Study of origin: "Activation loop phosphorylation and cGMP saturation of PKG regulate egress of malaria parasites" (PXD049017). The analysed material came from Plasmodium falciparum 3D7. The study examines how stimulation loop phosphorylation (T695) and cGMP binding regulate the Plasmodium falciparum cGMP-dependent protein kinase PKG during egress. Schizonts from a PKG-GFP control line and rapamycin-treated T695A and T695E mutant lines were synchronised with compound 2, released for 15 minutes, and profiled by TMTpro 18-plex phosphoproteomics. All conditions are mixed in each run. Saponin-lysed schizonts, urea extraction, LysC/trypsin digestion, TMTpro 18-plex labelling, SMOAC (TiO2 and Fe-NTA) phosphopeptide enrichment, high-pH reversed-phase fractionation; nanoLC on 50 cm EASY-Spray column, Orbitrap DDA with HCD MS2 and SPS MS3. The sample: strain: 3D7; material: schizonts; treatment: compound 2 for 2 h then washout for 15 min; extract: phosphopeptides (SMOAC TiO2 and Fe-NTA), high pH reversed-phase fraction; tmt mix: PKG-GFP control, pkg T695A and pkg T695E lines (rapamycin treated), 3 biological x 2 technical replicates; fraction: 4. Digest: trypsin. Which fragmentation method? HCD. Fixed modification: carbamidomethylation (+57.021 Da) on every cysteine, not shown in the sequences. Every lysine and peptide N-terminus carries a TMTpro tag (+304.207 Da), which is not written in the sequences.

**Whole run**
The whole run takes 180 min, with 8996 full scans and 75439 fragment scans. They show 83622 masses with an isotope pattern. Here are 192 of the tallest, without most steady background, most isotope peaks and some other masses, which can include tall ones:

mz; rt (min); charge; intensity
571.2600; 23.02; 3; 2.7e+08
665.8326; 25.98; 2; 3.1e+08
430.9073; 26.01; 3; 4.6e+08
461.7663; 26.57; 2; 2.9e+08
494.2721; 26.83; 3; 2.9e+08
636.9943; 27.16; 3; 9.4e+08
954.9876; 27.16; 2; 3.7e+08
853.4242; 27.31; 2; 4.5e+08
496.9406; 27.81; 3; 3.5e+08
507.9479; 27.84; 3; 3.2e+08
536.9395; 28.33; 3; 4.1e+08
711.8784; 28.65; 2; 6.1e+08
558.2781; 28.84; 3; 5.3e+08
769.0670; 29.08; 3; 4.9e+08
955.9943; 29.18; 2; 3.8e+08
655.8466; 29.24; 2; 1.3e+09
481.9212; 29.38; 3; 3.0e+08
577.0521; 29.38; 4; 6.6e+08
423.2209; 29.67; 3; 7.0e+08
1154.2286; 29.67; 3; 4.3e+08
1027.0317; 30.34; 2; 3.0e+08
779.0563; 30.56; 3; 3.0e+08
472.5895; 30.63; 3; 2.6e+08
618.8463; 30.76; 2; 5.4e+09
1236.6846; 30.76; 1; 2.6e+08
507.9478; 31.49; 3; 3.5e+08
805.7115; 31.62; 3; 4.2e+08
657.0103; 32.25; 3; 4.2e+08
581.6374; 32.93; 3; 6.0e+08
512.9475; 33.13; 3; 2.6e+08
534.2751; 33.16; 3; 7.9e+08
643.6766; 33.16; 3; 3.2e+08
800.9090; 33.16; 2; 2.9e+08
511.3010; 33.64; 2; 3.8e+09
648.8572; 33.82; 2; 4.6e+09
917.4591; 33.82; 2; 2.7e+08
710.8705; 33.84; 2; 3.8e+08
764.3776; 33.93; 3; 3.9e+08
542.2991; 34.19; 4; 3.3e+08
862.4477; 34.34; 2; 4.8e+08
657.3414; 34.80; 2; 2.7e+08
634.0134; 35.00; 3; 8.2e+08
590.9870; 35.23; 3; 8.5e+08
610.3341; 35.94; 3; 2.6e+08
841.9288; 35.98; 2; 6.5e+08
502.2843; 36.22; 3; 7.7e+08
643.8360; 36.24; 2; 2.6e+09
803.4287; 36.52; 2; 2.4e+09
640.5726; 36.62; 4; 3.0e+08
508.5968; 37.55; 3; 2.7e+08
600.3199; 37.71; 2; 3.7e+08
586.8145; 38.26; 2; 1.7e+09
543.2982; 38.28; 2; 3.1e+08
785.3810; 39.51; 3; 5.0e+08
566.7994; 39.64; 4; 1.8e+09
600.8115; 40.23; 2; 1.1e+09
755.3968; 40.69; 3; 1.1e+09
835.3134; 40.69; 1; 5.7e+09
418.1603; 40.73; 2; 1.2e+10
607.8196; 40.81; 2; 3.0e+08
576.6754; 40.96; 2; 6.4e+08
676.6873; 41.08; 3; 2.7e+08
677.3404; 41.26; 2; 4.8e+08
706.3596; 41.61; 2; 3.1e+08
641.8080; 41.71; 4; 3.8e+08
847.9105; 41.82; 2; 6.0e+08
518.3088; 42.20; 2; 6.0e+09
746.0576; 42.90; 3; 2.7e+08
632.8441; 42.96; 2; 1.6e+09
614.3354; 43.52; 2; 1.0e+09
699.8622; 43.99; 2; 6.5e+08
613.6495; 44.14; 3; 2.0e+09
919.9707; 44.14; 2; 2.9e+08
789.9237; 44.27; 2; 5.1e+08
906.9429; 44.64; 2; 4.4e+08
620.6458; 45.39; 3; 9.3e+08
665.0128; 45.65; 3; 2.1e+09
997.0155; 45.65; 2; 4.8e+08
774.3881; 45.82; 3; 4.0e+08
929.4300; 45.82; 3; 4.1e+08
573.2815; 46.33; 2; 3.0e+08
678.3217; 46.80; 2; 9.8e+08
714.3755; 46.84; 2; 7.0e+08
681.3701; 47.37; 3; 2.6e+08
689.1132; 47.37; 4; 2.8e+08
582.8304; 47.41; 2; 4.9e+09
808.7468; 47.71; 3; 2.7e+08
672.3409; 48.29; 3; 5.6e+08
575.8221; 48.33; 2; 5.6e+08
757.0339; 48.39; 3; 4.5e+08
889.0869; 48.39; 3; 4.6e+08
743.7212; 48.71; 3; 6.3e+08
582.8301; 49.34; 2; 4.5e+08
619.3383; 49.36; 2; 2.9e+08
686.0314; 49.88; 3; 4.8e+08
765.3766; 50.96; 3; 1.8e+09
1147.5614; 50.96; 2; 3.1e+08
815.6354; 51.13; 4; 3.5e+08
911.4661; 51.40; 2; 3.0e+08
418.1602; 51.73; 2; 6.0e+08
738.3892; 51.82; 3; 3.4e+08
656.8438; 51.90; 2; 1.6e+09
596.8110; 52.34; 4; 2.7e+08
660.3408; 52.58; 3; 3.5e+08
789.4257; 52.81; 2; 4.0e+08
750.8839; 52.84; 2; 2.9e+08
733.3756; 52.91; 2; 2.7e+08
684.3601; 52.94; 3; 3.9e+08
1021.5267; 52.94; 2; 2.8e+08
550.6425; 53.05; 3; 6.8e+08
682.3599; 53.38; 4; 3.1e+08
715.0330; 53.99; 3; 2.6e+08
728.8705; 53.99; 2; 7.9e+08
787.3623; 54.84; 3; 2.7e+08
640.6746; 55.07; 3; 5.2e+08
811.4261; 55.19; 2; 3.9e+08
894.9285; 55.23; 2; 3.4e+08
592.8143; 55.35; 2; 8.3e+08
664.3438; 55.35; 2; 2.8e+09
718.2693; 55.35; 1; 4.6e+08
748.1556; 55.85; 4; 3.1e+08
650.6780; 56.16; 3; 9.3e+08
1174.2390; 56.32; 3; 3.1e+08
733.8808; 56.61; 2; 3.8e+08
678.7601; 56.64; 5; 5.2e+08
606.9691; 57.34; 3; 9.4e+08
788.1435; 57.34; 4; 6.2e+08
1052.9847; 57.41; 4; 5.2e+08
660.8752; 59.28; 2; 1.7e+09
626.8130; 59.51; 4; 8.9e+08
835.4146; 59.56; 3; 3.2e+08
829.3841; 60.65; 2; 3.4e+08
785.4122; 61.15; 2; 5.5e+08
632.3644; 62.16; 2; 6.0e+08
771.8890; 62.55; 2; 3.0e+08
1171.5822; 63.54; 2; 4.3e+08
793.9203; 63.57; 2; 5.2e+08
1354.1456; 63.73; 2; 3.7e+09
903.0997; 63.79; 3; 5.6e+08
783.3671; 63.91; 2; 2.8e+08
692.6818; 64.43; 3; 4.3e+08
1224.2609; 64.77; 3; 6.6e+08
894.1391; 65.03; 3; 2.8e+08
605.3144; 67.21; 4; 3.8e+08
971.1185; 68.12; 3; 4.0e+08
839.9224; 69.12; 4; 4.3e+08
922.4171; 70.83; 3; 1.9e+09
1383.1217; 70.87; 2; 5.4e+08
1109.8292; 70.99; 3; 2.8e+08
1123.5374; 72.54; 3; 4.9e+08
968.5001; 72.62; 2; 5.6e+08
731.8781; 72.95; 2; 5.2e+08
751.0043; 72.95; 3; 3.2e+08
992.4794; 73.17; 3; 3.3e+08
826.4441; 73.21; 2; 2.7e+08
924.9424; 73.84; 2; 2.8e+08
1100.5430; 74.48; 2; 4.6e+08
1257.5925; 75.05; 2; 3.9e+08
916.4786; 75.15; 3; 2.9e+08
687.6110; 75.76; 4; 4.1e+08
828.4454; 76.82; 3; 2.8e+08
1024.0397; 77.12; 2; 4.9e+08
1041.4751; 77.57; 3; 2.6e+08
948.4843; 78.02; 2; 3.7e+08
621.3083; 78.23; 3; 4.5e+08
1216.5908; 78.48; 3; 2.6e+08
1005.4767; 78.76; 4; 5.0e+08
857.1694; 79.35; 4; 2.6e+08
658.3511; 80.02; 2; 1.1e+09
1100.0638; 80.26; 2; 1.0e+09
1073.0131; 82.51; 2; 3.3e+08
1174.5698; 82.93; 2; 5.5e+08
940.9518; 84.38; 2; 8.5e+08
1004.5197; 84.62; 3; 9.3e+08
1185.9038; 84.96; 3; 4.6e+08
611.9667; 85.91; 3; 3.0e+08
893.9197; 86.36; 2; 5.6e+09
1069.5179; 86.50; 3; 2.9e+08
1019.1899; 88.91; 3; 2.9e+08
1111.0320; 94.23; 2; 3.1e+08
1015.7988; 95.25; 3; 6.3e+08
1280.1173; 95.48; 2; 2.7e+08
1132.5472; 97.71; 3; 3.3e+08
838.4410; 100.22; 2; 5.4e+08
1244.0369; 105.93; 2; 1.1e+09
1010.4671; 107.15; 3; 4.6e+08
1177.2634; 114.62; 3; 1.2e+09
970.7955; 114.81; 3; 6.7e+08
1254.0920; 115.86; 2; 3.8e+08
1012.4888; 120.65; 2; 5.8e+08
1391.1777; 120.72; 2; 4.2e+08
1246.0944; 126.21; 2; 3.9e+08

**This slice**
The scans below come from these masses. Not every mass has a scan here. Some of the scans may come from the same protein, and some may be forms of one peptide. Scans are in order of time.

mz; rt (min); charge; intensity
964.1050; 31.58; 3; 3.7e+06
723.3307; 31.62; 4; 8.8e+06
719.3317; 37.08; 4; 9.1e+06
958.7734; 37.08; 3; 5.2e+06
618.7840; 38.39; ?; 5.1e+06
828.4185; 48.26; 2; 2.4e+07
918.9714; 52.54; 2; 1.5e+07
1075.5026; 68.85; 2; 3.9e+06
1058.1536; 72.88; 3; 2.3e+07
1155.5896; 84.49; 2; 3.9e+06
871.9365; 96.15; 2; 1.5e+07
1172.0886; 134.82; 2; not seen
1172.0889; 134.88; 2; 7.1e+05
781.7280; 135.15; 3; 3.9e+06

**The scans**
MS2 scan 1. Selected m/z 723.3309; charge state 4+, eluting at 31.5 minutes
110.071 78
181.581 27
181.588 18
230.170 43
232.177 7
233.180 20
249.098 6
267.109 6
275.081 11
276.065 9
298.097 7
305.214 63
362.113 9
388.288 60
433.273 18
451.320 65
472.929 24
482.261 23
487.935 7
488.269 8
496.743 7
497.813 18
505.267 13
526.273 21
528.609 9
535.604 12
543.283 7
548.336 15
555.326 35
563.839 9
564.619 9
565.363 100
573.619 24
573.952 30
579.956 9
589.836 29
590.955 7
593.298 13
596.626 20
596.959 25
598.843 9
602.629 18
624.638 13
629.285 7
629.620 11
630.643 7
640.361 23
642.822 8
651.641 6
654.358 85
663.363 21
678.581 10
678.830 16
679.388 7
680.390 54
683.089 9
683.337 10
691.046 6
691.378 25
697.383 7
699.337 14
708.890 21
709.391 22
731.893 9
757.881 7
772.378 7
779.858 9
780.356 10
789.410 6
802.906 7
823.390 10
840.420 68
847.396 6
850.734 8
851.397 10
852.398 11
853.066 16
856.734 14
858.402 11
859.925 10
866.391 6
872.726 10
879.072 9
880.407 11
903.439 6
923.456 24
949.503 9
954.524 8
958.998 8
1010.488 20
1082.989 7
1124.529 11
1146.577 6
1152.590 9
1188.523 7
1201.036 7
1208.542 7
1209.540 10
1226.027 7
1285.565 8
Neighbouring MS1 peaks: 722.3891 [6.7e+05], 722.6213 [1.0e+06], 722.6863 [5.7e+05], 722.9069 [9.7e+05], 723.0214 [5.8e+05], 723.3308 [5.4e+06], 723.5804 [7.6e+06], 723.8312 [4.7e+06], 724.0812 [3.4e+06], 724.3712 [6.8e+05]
Ions assigned: 451.320 y_1 +K, 565.363 y_2 +N, 680.390 y_3 +D, 840.420 y_4 +C, 1188.523 y_7 +NSM(+15.99), 433.273 b_1 +Q, 497.813 b_3++ +KE, 555.326 b_4++ +D, 548.336 y_2-NH3, 663.363 y_3-NH3, 823.390 y_4-NH3, 923.456 y_5-CH4SO, 1010.488 y_6-CH4SO, 1124.529 y_7-CH4SO, 589.836 b_5-H3PO4++, 654.358 b_6-H3PO4++, 802.906 b_8-H3PO4++, 859.925 b_9-H3PO4++, 903.439 b_10-H3PO4++, 362.113 internal CNS, 110.071 Imm-H, 305.214 intact tag
ID: QKEDS(+79.97)EHCNSM(+15.99)CDNK (98%)

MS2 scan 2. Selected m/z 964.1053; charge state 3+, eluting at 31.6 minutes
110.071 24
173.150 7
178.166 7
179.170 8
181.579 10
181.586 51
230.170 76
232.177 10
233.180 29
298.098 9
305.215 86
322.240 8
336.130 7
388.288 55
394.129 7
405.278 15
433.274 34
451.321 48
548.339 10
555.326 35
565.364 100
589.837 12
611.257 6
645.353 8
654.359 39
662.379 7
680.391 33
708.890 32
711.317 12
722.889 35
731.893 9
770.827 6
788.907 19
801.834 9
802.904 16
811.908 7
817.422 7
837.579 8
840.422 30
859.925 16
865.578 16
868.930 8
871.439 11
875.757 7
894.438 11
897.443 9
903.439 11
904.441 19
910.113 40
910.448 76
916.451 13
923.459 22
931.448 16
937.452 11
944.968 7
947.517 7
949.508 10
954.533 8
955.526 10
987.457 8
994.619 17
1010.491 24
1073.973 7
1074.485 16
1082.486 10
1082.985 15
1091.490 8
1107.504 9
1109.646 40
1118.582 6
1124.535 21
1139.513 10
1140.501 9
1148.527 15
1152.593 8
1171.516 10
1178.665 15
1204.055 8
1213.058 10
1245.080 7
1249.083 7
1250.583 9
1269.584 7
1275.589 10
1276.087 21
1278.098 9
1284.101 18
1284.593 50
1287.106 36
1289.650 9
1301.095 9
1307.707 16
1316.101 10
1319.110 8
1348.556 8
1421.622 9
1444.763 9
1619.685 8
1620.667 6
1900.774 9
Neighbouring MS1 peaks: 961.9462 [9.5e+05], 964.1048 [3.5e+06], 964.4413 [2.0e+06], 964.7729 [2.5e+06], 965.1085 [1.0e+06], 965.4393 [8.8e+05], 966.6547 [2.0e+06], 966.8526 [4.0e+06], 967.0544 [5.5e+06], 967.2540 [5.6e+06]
The same neutral mass as scan 1, in a different charge state and at about the same time. Shared peaks include that scan's b_1, b_4++, y_1, y_2, y_3 and y_4.
Ions assigned: 451.321 y_1 +K, 565.364 y_2 +N, 680.391 y_3 +D, 840.422 y_4 +C, 987.457 y_5 +M(+15.99), 1074.485 y_6 +S, 1348.556 y_8 +CN, 433.274 b_1 +Q, 865.578 b_2 +K, 994.619 b_3 +E, 1109.646 b_4 +D, 555.326 b_4++, 548.339 y_2-NH3, 662.379 y_3-H2O, 923.459 y_5-CH4SO, 1010.491 y_6-CH4SO, 1124.535 y_7-CH4SO, 1171.516 y_7-NH3, 1421.622 y_9-CH4SO, 1178.665 b_5-H3PO4, 589.837 b_5-H3PO4++, 1307.707 b_6-H3PO4, 654.359 b_6-H3PO4++, 1444.763 b_7-H3PO4, 722.889 b_7-H3PO4++, 802.904 b_8-H3PO4++, 859.925 b_9-H3PO4++, 903.439 b_10-H3PO4++, 405.278 a_1, 837.579 a_2, 931.448 prec-H3PO4+++, 110.071 Imm-H, 305.215 intact tag
ID: QKEDS(+79.97)EHCNSM(+15.99)CDNK (99%)

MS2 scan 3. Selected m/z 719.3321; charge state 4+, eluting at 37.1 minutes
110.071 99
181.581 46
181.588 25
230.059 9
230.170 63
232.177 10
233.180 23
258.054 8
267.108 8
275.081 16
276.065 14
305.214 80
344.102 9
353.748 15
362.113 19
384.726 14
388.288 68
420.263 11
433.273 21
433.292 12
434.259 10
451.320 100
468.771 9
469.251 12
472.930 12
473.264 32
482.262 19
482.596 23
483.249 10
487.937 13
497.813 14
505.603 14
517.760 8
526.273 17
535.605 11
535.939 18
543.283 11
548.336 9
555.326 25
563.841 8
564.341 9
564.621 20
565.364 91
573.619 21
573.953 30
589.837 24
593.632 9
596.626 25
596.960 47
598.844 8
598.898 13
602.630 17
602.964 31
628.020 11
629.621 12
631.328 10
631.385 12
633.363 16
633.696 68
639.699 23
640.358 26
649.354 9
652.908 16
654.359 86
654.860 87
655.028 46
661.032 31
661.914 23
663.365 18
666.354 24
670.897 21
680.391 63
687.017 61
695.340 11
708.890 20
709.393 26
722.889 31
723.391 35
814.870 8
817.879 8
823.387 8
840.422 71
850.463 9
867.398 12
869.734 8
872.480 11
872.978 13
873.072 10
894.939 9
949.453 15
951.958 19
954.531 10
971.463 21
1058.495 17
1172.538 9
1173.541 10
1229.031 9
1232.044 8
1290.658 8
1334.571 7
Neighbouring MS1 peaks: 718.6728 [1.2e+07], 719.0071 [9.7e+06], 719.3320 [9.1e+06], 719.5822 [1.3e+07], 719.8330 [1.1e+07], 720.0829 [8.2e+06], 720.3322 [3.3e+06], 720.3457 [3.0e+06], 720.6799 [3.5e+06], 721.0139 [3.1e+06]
Against scan 2, the neutral mass is about 15.99 Da lighter. Recurring here: that scan's b_1, b_4++, y_1, y_2, y_3 and y_4. Shifted by that mass: scan 2's y_5 to 971.463, y_6 to 1058.495.
Ions assigned: 451.320 y_1 +K, 565.364 y_2 +N, 680.391 y_3 +D, 840.422 y_4 +C, 971.463 y_5 +M, 1058.495 y_6 +S, 1172.538 y_7 +N, 433.273 b_1 +Q, 433.292 b_2++ +K, 497.813 b_3++ +E, 555.326 b_4++ +D, 548.336 y_2-NH3, 663.365 y_3-NH3, 589.837 b_5-H3PO4++, 654.359 b_6-H3PO4++, 722.889 b_7-H3PO4++, 344.102 internal CNS-H2O, 362.113 internal CNS, 110.071 Imm-H, 305.214 intact tag, 654.860 b_6-H3PO4++ 13C, 723.391 b_7-H3PO4++ 13C, 1173.541 y_7 13C
ID: QKEDS(+79.97)EHCNSMCDNK (99%)

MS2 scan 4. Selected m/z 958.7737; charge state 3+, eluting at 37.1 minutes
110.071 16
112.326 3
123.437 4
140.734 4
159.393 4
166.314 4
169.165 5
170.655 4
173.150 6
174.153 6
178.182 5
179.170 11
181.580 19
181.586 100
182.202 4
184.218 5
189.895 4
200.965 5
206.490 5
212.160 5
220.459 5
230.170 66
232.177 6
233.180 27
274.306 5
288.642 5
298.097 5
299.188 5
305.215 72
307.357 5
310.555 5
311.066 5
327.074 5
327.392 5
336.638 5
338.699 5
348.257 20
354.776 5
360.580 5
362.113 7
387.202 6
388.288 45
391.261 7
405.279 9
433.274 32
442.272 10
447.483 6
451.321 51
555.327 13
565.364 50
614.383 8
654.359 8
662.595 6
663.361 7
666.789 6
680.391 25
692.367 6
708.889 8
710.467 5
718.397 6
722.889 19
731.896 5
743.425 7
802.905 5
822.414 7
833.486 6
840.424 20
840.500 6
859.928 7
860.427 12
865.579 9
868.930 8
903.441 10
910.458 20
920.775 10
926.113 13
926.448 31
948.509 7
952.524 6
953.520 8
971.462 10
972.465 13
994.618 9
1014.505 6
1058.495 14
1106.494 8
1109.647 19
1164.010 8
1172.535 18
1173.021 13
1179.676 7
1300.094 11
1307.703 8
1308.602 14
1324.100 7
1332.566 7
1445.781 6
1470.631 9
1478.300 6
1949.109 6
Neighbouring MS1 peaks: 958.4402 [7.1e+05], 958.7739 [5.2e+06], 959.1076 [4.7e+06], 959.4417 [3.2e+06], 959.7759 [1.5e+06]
Same neutral mass as scan 3, in a different charge state and at about the same time. Recurring here: that scan's b_4++, y_1, y_2, y_3, y_4, y_5, y_6 and y_7.
Ions assigned: 451.321 y_1 +K, 565.364 y_2 +N, 680.391 y_3 +D, 840.424 y_4 +C, 971.462 y_5 +M, 1058.495 y_6 +S, 1172.535 y_7 +N, 1332.566 y_8 +C, 666.789 y_8++, 433.274 b_1 +Q, 865.579 b_2 +K, 994.618 b_3 +E, 1109.647 b_4 +D, 555.327 b_4++, 663.361 y_3-NH3, 822.414 y_4-H2O, 1307.703 b_6-H3PO4, 654.359 b_6-H3PO4++, 722.889 b_7-H3PO4++, 802.905 b_8-H3PO4++, 859.928 b_9-H3PO4++, 903.441 b_10-H3PO4++, 1106.494 b_13-H3PO4++, 405.279 a_1, 926.113 prec-H3PO4+++, 362.113 internal CNS, 110.071 Imm-H, 305.215 intact tag, 860.427 b_9-H3PO4++ 13C, 926.448 prec-H3PO4+++ 13C
ID: QKEDS(+79.97)EHCNSMCDNK (99%)

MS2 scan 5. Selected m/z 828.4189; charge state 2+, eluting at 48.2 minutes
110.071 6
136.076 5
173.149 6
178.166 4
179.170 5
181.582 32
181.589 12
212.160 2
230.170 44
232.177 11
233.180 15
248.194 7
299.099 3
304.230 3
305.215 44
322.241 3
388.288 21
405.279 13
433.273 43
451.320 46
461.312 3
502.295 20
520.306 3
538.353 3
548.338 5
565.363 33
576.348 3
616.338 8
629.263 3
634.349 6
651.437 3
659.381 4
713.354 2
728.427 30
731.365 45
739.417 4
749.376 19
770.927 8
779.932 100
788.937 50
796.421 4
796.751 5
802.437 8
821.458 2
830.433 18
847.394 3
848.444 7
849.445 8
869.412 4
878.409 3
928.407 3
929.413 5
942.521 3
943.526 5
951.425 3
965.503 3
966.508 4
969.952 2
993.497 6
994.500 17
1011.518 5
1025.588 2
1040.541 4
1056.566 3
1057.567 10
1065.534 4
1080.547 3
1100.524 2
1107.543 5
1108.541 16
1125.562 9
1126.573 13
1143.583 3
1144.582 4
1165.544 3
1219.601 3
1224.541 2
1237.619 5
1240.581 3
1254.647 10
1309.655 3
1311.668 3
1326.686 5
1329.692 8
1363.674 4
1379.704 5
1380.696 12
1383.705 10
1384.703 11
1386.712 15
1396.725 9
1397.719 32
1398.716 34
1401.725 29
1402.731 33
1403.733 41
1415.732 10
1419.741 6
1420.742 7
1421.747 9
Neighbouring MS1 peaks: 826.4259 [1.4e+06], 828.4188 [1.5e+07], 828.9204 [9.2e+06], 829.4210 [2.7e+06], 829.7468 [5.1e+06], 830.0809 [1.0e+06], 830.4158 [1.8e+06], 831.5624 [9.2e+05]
Ions assigned: 451.320 y_1 +K, 565.363 y_2 +N, 728.427 y_3 +Y, 942.521 y_5 +DV, 1056.566 y_6 +N, 433.273 b_1 +Q, 928.407 b_5, 548.338 y_2-NH3, 502.295 b_2-H3PO4, 616.338 b_3-H3PO4, 731.365 b_4-H3PO4, 830.433 b_5-H3PO4, 993.497 b_6-H3PO4, 1107.543 b_7-H3PO4, 405.279 a_1, 136.076 Imm-Y, 305.215 intact tag
ID: QS(+79.97)NDVYNK (99%)

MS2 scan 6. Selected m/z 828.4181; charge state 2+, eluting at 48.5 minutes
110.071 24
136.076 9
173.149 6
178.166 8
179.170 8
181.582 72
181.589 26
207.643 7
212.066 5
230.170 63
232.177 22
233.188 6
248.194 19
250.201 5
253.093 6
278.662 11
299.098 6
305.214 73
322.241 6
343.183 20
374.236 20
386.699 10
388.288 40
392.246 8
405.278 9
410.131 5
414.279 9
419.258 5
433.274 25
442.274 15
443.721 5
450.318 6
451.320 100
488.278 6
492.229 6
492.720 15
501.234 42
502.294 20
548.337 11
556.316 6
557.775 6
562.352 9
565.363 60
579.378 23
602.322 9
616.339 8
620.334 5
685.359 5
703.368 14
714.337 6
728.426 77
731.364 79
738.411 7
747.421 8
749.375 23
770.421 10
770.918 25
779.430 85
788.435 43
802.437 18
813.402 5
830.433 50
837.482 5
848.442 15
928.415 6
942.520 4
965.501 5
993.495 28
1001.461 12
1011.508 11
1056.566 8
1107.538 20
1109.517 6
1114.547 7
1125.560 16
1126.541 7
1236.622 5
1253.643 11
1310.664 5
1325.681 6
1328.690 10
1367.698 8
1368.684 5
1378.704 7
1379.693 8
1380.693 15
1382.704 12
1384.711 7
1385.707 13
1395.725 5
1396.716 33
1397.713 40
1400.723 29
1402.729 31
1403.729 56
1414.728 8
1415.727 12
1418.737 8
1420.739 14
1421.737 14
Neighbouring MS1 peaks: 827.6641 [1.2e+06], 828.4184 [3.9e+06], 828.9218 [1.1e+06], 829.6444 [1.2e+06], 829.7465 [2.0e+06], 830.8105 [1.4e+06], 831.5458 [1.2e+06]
The same precursor as scan 5 and at about the same time. Recurring here: that scan's b_1, b_5, y_1, y_2, y_3, y_5 and y_6.
Ions assigned: 451.320 y_1 +K, 565.363 y_2 +N, 728.426 y_3 +Y, 942.520 y_5 +DV, 1056.566 y_6 +N, 433.274 b_1 +Q, 928.415 b_5, 548.337 y_2-NH3, 502.294 b_2-H3PO4, 616.339 b_3-H3PO4, 731.364 b_4-H3PO4, 830.433 b_5-H3PO4, 993.495 b_6-H3PO4, 1107.538 b_7-H3PO4, 405.278 a_1, 779.430 prec-H3PO4++, 136.076 Imm-Y, 305.214 intact tag
ID: QS(+79.97)NDVYNK (99%)

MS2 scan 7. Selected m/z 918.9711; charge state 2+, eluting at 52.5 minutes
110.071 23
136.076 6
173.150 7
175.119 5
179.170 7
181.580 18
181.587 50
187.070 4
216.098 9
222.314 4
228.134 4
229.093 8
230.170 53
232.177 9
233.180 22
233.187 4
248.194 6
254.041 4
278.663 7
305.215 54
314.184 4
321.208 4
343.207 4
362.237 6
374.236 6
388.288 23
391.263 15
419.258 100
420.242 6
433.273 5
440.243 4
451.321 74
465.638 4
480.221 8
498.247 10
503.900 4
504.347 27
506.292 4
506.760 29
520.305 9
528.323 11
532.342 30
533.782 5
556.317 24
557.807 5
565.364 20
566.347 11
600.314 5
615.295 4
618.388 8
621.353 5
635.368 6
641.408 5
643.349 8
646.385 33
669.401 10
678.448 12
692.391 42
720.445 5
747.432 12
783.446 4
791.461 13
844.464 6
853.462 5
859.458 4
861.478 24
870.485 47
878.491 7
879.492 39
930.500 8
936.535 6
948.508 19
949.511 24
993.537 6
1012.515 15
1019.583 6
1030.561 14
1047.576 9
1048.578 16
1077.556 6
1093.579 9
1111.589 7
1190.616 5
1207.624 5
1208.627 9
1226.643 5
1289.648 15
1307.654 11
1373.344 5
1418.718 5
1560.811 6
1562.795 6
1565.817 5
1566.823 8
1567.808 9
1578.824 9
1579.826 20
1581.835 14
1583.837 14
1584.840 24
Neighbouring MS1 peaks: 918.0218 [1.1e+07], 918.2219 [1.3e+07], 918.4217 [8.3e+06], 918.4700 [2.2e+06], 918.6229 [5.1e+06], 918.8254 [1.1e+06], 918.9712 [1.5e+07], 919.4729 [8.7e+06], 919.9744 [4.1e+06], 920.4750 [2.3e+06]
Ions assigned: 451.321 y_1 +K, 566.347 y_2 +D, 419.258 b_1 +N, 532.342 b_2 +I, 646.385 b_3 +N, 747.432 b_4 +T, 861.478 b_5 +N, 948.508 b_6 +S, 1047.576 b_7 +V, 635.368 y_3-H3PO4, 692.391 y_4-H3PO4, 791.461 y_5-H3PO4, 878.491 y_6-H3PO4, 480.221 y_6-NH3++, 1093.579 y_8-H3PO4, 1207.624 y_9-H3PO4, 930.500 b_6-H2O, 391.263 a_1, 504.347 a_2, 618.388 a_3, 1019.583 a_7, 305.215 intact tag
ID: NINTNSVGS(+79.97)DK (99%)

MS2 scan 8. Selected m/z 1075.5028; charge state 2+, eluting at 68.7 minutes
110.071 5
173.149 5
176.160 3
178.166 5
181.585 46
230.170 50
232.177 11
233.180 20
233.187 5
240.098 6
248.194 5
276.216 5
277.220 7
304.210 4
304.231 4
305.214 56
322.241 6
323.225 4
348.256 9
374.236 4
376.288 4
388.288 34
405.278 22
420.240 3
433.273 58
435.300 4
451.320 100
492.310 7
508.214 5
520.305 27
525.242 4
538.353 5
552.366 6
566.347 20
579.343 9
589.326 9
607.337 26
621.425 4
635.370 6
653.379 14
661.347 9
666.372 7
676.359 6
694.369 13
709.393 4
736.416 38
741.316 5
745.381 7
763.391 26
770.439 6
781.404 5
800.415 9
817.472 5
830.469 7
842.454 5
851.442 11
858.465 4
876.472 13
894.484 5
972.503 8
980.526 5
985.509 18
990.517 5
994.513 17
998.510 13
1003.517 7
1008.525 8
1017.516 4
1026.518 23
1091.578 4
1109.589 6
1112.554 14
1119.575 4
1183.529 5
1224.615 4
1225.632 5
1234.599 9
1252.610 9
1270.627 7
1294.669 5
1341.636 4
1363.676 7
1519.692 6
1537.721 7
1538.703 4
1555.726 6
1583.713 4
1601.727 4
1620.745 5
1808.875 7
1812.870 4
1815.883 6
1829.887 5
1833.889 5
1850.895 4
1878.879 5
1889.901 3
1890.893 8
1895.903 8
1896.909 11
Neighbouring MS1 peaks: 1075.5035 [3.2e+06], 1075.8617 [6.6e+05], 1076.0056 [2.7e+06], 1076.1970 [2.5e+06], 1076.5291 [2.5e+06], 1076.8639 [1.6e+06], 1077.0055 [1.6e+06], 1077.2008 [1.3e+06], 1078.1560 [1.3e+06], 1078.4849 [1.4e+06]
Ions assigned: 451.320 y_1 +K, 566.347 y_2 +D, 433.273 b_1 +Q, 520.305 b_2 +S, 607.337 b_3 +S, 694.369 b_4 +S, 781.404 b_5 +S, 894.484 b_6 +L, 1008.525 b_7 +N, 1270.627 b_9 +FD, 635.370 y_3-H3PO4, 589.326 b_3-H2O, 676.359 b_4-H2O, 763.391 b_5-H2O, 876.472 b_6-H2O, 990.517 b_7-H2O, 1252.610 b_9-H2O, 405.278 a_1, 492.310 a_2, 579.343 a_3, 666.372 a_4, 1026.518 prec-H3PO4++, 305.214 intact tag
ID: QSSSSLNFDM(+15.99)S(+79.97)DK (75%) or QSSSS(+79.97)LNFDM(+15.99)SDK (25%)
These differ only in where the modification sits.

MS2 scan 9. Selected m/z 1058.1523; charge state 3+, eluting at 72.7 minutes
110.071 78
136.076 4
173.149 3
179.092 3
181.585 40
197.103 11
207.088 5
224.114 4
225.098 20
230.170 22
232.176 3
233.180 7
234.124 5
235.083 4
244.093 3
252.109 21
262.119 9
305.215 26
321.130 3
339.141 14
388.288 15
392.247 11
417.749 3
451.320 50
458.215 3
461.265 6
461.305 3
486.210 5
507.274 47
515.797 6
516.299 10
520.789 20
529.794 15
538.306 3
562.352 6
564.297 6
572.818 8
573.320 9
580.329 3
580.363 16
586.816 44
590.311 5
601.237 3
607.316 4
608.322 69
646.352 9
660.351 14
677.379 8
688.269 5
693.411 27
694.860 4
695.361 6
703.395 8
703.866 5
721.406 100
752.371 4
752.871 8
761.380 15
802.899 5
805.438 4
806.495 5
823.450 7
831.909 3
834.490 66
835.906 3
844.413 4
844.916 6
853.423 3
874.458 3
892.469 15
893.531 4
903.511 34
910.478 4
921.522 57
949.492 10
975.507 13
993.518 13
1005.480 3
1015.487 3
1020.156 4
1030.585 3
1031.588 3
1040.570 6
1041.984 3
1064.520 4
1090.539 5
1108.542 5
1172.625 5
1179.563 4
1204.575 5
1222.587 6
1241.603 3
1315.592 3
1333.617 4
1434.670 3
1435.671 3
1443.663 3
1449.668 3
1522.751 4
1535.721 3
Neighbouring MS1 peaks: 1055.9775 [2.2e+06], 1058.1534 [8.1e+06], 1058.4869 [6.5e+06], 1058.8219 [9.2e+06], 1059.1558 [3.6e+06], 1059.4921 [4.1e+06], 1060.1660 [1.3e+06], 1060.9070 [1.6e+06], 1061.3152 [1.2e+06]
Ions assigned: 451.320 y_1 +K, 580.363 y_2 +E, 823.450 y_4 +EN, 392.247 b_1 +S, 507.274 b_2 +D, 608.322 b_3 +T, 721.406 b_4 +I, 834.490 b_5 +I, 921.522 b_6 +S, 529.794 b_7++ +H, 1172.625 b_8 +N, 586.816 b_8++, 660.351 b_9++ +F, 703.866 b_10++ +S, 761.380 b_11++ +D, 562.352 y_2-H2O, 677.379 y_3-NH3, 805.438 y_4-H2O, 892.469 y_5-H3PO4, 993.518 y_6-H3PO4, 1108.542 y_7-H3PO4, 1222.587 y_8-H3PO4, 590.311 b_3-H2O, 703.395 b_4-H2O, 903.511 b_6-H2O, 1040.570 b_7-H2O, 520.789 b_7-H2O++, 694.860 b_10-H2O++, 752.371 b_11-H2O++, 752.871 b_11-NH3++, 802.899 b_12-H2O++, 853.423 b_13-H2O++, 580.329 a_3, 693.411 a_4, 806.495 a_5, 893.531 a_6, 197.103 internal SH-CO, 207.088 internal SH-H2O, 224.114 internal HN-CO, 225.098 internal SH, 234.124 internal NF-CO, 244.093 internal EN, 252.109 internal HN, 262.119 internal NF, 321.130 internal SHN-H2O, 339.141 internal SHN, 486.210 internal SHNF, 110.071 Imm-H, 305.215 intact tag, 695.361 b_10-H2O++ 13C
ID: SDTIISHNFSDTTENDTS(+79.97)ENEK (65%) or SDTIISHNFSDTTENDT(+79.97)SENEK (30%)
These differ only in where the modification sits.

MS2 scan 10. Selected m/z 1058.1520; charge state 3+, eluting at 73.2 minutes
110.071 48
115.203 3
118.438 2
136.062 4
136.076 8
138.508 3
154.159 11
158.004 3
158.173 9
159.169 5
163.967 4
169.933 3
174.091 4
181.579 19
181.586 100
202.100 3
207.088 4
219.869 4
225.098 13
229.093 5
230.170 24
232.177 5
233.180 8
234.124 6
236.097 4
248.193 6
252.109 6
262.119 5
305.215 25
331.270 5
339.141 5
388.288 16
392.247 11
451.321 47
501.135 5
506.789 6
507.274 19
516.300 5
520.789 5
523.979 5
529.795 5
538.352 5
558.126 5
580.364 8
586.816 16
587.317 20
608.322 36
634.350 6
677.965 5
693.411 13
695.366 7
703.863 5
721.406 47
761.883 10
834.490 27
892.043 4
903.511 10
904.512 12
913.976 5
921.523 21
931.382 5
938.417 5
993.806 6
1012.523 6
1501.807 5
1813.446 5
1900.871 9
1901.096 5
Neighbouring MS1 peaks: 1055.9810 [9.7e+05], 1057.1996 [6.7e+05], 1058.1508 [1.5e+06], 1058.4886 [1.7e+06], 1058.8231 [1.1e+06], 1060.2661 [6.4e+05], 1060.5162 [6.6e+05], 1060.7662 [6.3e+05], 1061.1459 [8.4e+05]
Ions assigned: 451.321 y_1 +K, 580.364 y_2 +E, 392.247 b_1 +S, 507.274 b_2 +D, 608.322 b_3 +T, 721.406 b_4 +I, 834.490 b_5 +I, 921.523 b_6 +S, 529.795 b_7++ +H, 586.816 b_8++ +N, 703.863 b_10++ +FS, 903.511 b_6-H2O, 520.789 b_7-H2O++, 693.411 a_4, 339.141 internal SHN, 110.071 Imm-H, 305.215 intact tag, 587.317 b_8++ 13C
ID: SDTIISHNFSDTTENDTS(+79.97)ENEK (55%) or SDTIISHNFSDTTENDT(+79.97)SENEK (25%) or SDTIISHNFSDT(+79.97)TENDTSENEK (10%) or SDTIISHNFSDTT(+79.97)ENDTSENEK (5%)
These differ only in where the modification sits.

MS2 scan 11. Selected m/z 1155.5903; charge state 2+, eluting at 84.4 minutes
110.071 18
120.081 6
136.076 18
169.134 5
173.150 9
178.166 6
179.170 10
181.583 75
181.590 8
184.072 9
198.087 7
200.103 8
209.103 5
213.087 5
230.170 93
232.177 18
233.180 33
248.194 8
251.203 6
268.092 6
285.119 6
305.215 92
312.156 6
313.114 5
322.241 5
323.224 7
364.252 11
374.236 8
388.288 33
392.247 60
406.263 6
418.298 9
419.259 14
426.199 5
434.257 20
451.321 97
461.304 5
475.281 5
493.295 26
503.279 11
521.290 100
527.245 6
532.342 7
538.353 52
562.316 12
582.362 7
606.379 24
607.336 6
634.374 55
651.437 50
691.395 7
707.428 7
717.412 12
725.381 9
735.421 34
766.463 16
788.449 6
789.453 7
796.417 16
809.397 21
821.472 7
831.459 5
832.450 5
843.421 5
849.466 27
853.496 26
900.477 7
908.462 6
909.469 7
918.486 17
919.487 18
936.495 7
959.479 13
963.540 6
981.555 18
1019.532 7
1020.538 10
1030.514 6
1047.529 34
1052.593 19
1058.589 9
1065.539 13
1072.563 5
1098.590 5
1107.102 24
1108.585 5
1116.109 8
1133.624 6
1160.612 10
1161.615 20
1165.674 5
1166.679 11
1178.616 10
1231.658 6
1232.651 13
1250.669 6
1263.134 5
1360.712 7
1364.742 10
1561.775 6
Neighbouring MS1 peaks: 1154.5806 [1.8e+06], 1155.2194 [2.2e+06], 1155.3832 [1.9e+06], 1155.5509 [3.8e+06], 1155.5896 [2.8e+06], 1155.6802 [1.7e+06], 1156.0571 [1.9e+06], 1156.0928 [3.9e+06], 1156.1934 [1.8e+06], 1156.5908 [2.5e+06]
Ions assigned: 451.321 y_1 +K, 538.353 y_2 +S, 651.437 y_3 +L, 766.463 y_4 +D, 853.496 y_5 +S, 981.555 y_6 +Q, 1052.593 y_7 +A, 1165.674 y_8 +L, 392.247 b_1 +S, 521.290 b_2 +E, 634.374 b_3 +L, 735.421 b_4 +T, 849.466 b_5 +N, 963.540 y_6-H2O, 503.279 b_2-H2O, 717.412 b_4-H2O, 831.459 b_5-H2O, 918.486 b_6-H3PO4, 1047.529 b_7-H3PO4, 1160.612 b_8-H3PO4, 1231.658 b_9-H3PO4, 1561.775 b_12-H3PO4, 364.252 a_1, 493.295 a_2, 606.379 a_3, 707.428 a_4, 821.472 a_5, 200.103 internal AQ, 305.215 intact tag, 919.487 b_6-H3PO4 13C
ID: SELTNS(+79.97)ELAQSDLSK (99%)

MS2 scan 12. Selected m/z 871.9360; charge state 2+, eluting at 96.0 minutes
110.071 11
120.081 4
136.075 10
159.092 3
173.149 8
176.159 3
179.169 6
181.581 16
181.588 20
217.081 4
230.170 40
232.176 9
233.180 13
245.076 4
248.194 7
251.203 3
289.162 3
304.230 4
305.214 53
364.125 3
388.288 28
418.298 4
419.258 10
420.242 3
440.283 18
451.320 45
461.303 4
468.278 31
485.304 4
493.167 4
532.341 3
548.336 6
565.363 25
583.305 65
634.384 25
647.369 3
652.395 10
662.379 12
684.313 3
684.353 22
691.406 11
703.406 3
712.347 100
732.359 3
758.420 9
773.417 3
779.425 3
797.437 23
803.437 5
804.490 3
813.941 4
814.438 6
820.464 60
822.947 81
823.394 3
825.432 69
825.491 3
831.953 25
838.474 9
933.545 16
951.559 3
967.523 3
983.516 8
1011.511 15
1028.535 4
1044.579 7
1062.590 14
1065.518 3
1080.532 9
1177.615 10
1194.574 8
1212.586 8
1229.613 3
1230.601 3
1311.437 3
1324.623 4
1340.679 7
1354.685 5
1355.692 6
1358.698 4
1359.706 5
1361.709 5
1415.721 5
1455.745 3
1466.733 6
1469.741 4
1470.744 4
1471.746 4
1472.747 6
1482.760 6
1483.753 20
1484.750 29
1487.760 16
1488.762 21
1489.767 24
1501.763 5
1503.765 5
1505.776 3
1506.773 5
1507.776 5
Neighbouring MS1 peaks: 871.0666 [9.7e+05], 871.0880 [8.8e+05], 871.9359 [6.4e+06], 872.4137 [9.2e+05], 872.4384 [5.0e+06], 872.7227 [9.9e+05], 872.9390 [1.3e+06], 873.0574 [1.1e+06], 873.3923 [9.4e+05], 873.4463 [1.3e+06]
Ions assigned: 451.320 y_1 +K, 565.363 y_2 +N, 732.359 y_3 +S(+79.97), 468.278 b_1 +Y, 583.305 b_2 +D, 712.347 b_3 +E, 825.432 b_4 +I, 1011.511 b_5 +W, 548.336 y_2-NH3, 634.384 y_3-H3PO4, 820.464 y_4-H3PO4, 933.545 y_5-H3PO4, 1062.590 y_6-H3PO4, 1177.615 y_7-H3PO4, 1080.532 b_6-H3PO4, 1194.574 b_7-H3PO4, 440.283 a_1, 684.353 a_3, 797.437 a_4, 983.516 a_5, 822.947 prec-H3PO4++, 217.081 internal DE-CO, 245.076 internal DE, 136.075 Imm-Y, 159.092 Imm-W, 305.214 intact tag
ID: YDEIWS(+79.97)NK (99%)

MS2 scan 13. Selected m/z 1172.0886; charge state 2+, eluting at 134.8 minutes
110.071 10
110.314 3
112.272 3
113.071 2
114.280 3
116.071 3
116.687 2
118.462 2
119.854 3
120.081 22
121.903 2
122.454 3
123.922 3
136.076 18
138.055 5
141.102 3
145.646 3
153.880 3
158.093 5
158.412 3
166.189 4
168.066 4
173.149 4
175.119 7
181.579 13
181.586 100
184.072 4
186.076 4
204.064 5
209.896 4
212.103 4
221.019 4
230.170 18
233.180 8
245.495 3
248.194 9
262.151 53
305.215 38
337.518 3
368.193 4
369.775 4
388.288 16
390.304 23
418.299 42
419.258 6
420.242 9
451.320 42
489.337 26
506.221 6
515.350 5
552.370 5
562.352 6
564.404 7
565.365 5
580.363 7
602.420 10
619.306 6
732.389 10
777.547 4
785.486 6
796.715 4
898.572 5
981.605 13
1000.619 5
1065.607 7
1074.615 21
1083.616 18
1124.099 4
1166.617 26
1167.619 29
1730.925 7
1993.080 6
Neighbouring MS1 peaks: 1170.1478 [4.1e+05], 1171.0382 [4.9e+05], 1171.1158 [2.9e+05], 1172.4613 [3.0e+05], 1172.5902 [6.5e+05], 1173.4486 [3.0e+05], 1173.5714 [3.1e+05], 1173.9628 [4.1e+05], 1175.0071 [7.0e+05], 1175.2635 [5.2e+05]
Ions assigned: 175.119 y_1 +R, 262.151 y_2 +S, 506.221 y_4 +ED, 619.306 y_5 +L, 732.389 y_6 +L, 1166.617 y_10, 418.299 b_1 +I, 489.337 b_2 +A, 602.420 b_3 +I, 158.093 y_1-NH3, 785.486 b_5-H3PO4, 898.572 b_6-H3PO4, 390.304 a_1, 110.071 Imm-H, 305.215 intact tag, 1167.619 y_10 13C
ID: IAIS(+79.97)NIT(+79.97)PSHILLEDSR (99%)

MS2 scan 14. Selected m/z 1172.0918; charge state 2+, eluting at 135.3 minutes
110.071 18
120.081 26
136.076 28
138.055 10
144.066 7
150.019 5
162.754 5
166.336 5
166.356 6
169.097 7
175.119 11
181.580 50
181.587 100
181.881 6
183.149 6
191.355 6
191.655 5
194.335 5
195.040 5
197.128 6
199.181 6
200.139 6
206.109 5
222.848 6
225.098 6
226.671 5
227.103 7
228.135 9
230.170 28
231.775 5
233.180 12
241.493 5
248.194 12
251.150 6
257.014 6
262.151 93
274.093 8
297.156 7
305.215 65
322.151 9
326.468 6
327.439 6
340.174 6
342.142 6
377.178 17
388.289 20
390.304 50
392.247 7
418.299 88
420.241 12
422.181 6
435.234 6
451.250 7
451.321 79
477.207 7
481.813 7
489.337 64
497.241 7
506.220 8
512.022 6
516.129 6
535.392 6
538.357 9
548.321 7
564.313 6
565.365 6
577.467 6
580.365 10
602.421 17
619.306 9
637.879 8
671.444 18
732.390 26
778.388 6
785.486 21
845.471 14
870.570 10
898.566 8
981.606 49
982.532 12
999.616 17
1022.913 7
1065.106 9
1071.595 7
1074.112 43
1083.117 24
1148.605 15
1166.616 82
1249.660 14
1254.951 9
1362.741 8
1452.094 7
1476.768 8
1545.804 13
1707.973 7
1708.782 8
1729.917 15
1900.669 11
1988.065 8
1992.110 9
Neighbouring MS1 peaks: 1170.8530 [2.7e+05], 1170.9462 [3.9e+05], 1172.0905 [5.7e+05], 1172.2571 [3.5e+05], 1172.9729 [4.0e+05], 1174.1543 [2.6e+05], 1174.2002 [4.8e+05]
Same precursor as scan 13 and at about the same time. A modification may sit on another residue here, which would move the fragments between the two sites. Shared peaks include scan 13's b_1, b_2, b_3, y_1, y_2, y_4, y_5 and y_6.
Ions assigned: 175.119 y_1 +R, 262.151 y_2 +S, 377.178 y_3 +D, 506.220 y_4 +E, 619.306 y_5 +L, 732.390 y_6 +L, 845.471 y_7 +I, 982.532 y_8 +H, 418.299 b_1 +I, 489.337 b_2 +A, 602.421 b_3 +I, 1148.605 y_10-H3PO4, 1249.660 y_11-H3PO4, 1362.741 y_12-H3PO4, 671.444 b_4-H3PO4, 785.486 b_5-H3PO4, 898.566 b_6-H3PO4, 999.616 b_7-H3PO4, 390.304 a_1, 110.071 Imm-H, 305.215 intact tag
ID: IAIS(+79.97)NITPS(+79.97)HILLEDSR (55%) or IAIS(+79.97)NIT(+79.97)PSHILLEDSR (45%)
These differ only in where the modification sits.

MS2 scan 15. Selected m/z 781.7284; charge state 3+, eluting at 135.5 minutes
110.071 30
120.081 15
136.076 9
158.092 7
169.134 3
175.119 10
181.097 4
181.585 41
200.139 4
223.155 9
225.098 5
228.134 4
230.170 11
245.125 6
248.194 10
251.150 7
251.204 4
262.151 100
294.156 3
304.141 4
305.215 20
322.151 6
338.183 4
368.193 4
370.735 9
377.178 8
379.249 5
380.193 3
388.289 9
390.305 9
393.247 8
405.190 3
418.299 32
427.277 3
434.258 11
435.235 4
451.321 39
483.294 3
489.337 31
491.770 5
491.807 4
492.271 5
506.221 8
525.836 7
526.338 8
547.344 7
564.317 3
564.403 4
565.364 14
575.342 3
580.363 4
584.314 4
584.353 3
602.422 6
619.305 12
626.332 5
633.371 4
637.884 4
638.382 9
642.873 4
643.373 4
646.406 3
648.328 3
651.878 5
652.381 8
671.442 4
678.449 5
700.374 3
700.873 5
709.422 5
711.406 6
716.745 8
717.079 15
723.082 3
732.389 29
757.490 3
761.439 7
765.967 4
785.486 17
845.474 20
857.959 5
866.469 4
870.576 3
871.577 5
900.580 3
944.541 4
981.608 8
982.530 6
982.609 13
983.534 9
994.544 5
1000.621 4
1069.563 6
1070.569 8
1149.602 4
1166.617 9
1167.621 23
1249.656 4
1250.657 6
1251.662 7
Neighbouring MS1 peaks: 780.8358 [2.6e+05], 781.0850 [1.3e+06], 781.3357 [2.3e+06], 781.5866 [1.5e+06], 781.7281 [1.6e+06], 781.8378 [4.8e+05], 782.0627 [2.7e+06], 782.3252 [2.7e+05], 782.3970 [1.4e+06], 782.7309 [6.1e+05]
The same neutral mass as scan 13, in a different charge state. Recurring here: scan 13's b_2, b_3, y_1, y_2, y_4, y_5, y_6 and y_10.
Ions assigned: 175.119 y_1 +R, 262.151 y_2 +S, 377.178 y_3 +D, 506.221 y_4 +E, 619.305 y_5 +L, 732.389 y_6 +L, 845.474 y_7 +I, 982.530 y_8 +H, 491.770 y_8++, 1069.563 y_9 +S, 1166.617 y_10 +P, 418.299 b_1 +I, 489.337 b_2 +A, 602.422 b_3 +I, 158.092 y_1-NH3, 245.125 y_2-NH3, 1249.656 y_11-H3PO4, 671.442 b_4-H3PO4, 785.486 b_5-H3PO4, 700.873 b_10-H3PO4++, 390.305 a_1, 200.139 internal NI-CO, 223.155 internal HI-CO, 225.098 internal SH, 228.134 internal NI, 251.150 internal HI, 304.141 internal PSH-H2O, 322.151 internal PSH, 338.183 internal SHI, 435.235 internal PSHI, 110.071 Imm-H, 305.215 intact tag, 492.271 y_8++ 13C, 1070.569 y_9 13C, 1250.657 y_11-H3PO4 13C, 1251.662 y_11-H3PO4 13C2
ID: IAIS(+79.97)NIT(+79.97)PSHILLEDSR (99%)

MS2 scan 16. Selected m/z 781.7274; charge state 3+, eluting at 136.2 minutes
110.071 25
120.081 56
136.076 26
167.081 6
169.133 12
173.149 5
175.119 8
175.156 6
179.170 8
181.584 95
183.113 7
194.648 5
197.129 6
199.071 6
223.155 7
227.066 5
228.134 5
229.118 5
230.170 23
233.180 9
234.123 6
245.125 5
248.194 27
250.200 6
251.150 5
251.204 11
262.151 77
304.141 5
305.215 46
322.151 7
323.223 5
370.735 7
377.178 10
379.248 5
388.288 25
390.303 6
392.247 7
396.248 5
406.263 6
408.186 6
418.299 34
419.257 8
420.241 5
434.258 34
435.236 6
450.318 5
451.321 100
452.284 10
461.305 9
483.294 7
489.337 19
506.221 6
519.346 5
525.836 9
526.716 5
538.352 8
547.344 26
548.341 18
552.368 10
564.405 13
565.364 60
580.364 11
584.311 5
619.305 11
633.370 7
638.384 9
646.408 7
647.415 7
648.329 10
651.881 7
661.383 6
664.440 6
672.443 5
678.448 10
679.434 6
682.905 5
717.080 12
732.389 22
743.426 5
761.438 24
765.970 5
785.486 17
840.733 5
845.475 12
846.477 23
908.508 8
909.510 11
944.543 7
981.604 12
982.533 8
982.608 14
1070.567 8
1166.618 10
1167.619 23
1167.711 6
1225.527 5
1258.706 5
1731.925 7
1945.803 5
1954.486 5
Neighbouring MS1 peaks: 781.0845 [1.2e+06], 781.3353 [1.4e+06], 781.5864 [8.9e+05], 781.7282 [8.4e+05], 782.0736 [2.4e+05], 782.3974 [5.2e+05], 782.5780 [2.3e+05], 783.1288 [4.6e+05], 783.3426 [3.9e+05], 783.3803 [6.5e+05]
The same neutral mass as scan 13, at another charge. Shared peaks include scan 13's b_1, b_2, y_1, y_2, y_4, y_5, y_6 and y_10.
Ions assigned: 175.119 y_1 +R, 262.151 y_2 +S, 377.178 y_3 +D, 506.221 y_4 +E, 619.305 y_5 +L, 732.389 y_6 +L, 845.475 y_7 +I, 982.533 y_8 +H, 1166.618 y_10 +PS, 418.299 b_1 +I, 489.337 b_2 +A, 245.125 y_2-NH3, 785.486 b_5-H3PO4, 390.303 a_1, 110.071 Imm-H, 305.215 intact tag
ID: IAIS(+79.97)NIT(+79.97)PSHILLEDSR (95%)

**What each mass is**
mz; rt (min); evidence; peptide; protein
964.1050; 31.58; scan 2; QKEDS(+79.97)EHCNSM(+15.99)CDNK; Protein phosphatase PPM12, putative (Q8IC22)
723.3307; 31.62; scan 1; QKEDS(+79.97)EHCNSM(+15.99)CDNK; Protein phosphatase PPM12, putative (Q8IC22)
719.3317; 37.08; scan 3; QKEDS(+79.97)EHCNSMCDNK; Protein phosphatase PPM12, putative (Q8IC22)
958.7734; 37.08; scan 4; QKEDS(+79.97)EHCNSMCDNK; Protein phosphatase PPM12, putative (Q8IC22)
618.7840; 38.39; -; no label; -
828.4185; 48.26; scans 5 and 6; QS(+79.97)NDVYNK; Protein phosphatase PPM12, putative (Q8IC22)
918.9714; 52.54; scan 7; NINTNSVGS(+79.97)DK; Protein phosphatase PPM12, putative (Q8IC22)
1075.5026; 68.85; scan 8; QSSSSLNFDM(+15.99)S(+79.97)DK (site uncertain); Protein phosphatase PPM12, putative (Q8IC22)
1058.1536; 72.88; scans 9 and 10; SDTIISHNFSDTTENDTS(+79.97)ENEK (site uncertain); Protein phosphatase PPM12, putative (Q8IC22)
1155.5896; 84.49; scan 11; SELTNS(+79.97)ELAQSDLSK; Protein phosphatase PPM12, putative (Q8IC22)
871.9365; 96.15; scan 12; YDEIWS(+79.97)NK; Protein phosphatase PPM12, putative (Q8IC22)
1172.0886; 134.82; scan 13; IAIS(+79.97)NIT(+79.97)PSHILLEDSR; Protein phosphatase PPM12, putative (Q8IC22)
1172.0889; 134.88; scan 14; IAIS(+79.97)NITPS(+79.97)HILLEDSR (site uncertain); Protein phosphatase PPM12, putative (Q8IC22)
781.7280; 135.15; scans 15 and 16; IAIS(+79.97)NIT(+79.97)PSHILLEDSR; Protein phosphatase PPM12, putative (Q8IC22)

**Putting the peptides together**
- Scans 1, 2, 3, 4, 5, 6, 7, 8, 9, 10, 11, 12, 13, 14, 15 and 16: 8 peptides of Protein phosphatase PPM12, putative (PF3D7_0704800, Q8IC22). These scans cover residues 357-369, 469-483, 491-518, 606-627, 668-675, 909-916 and 1054-1068 of its 1297 residues.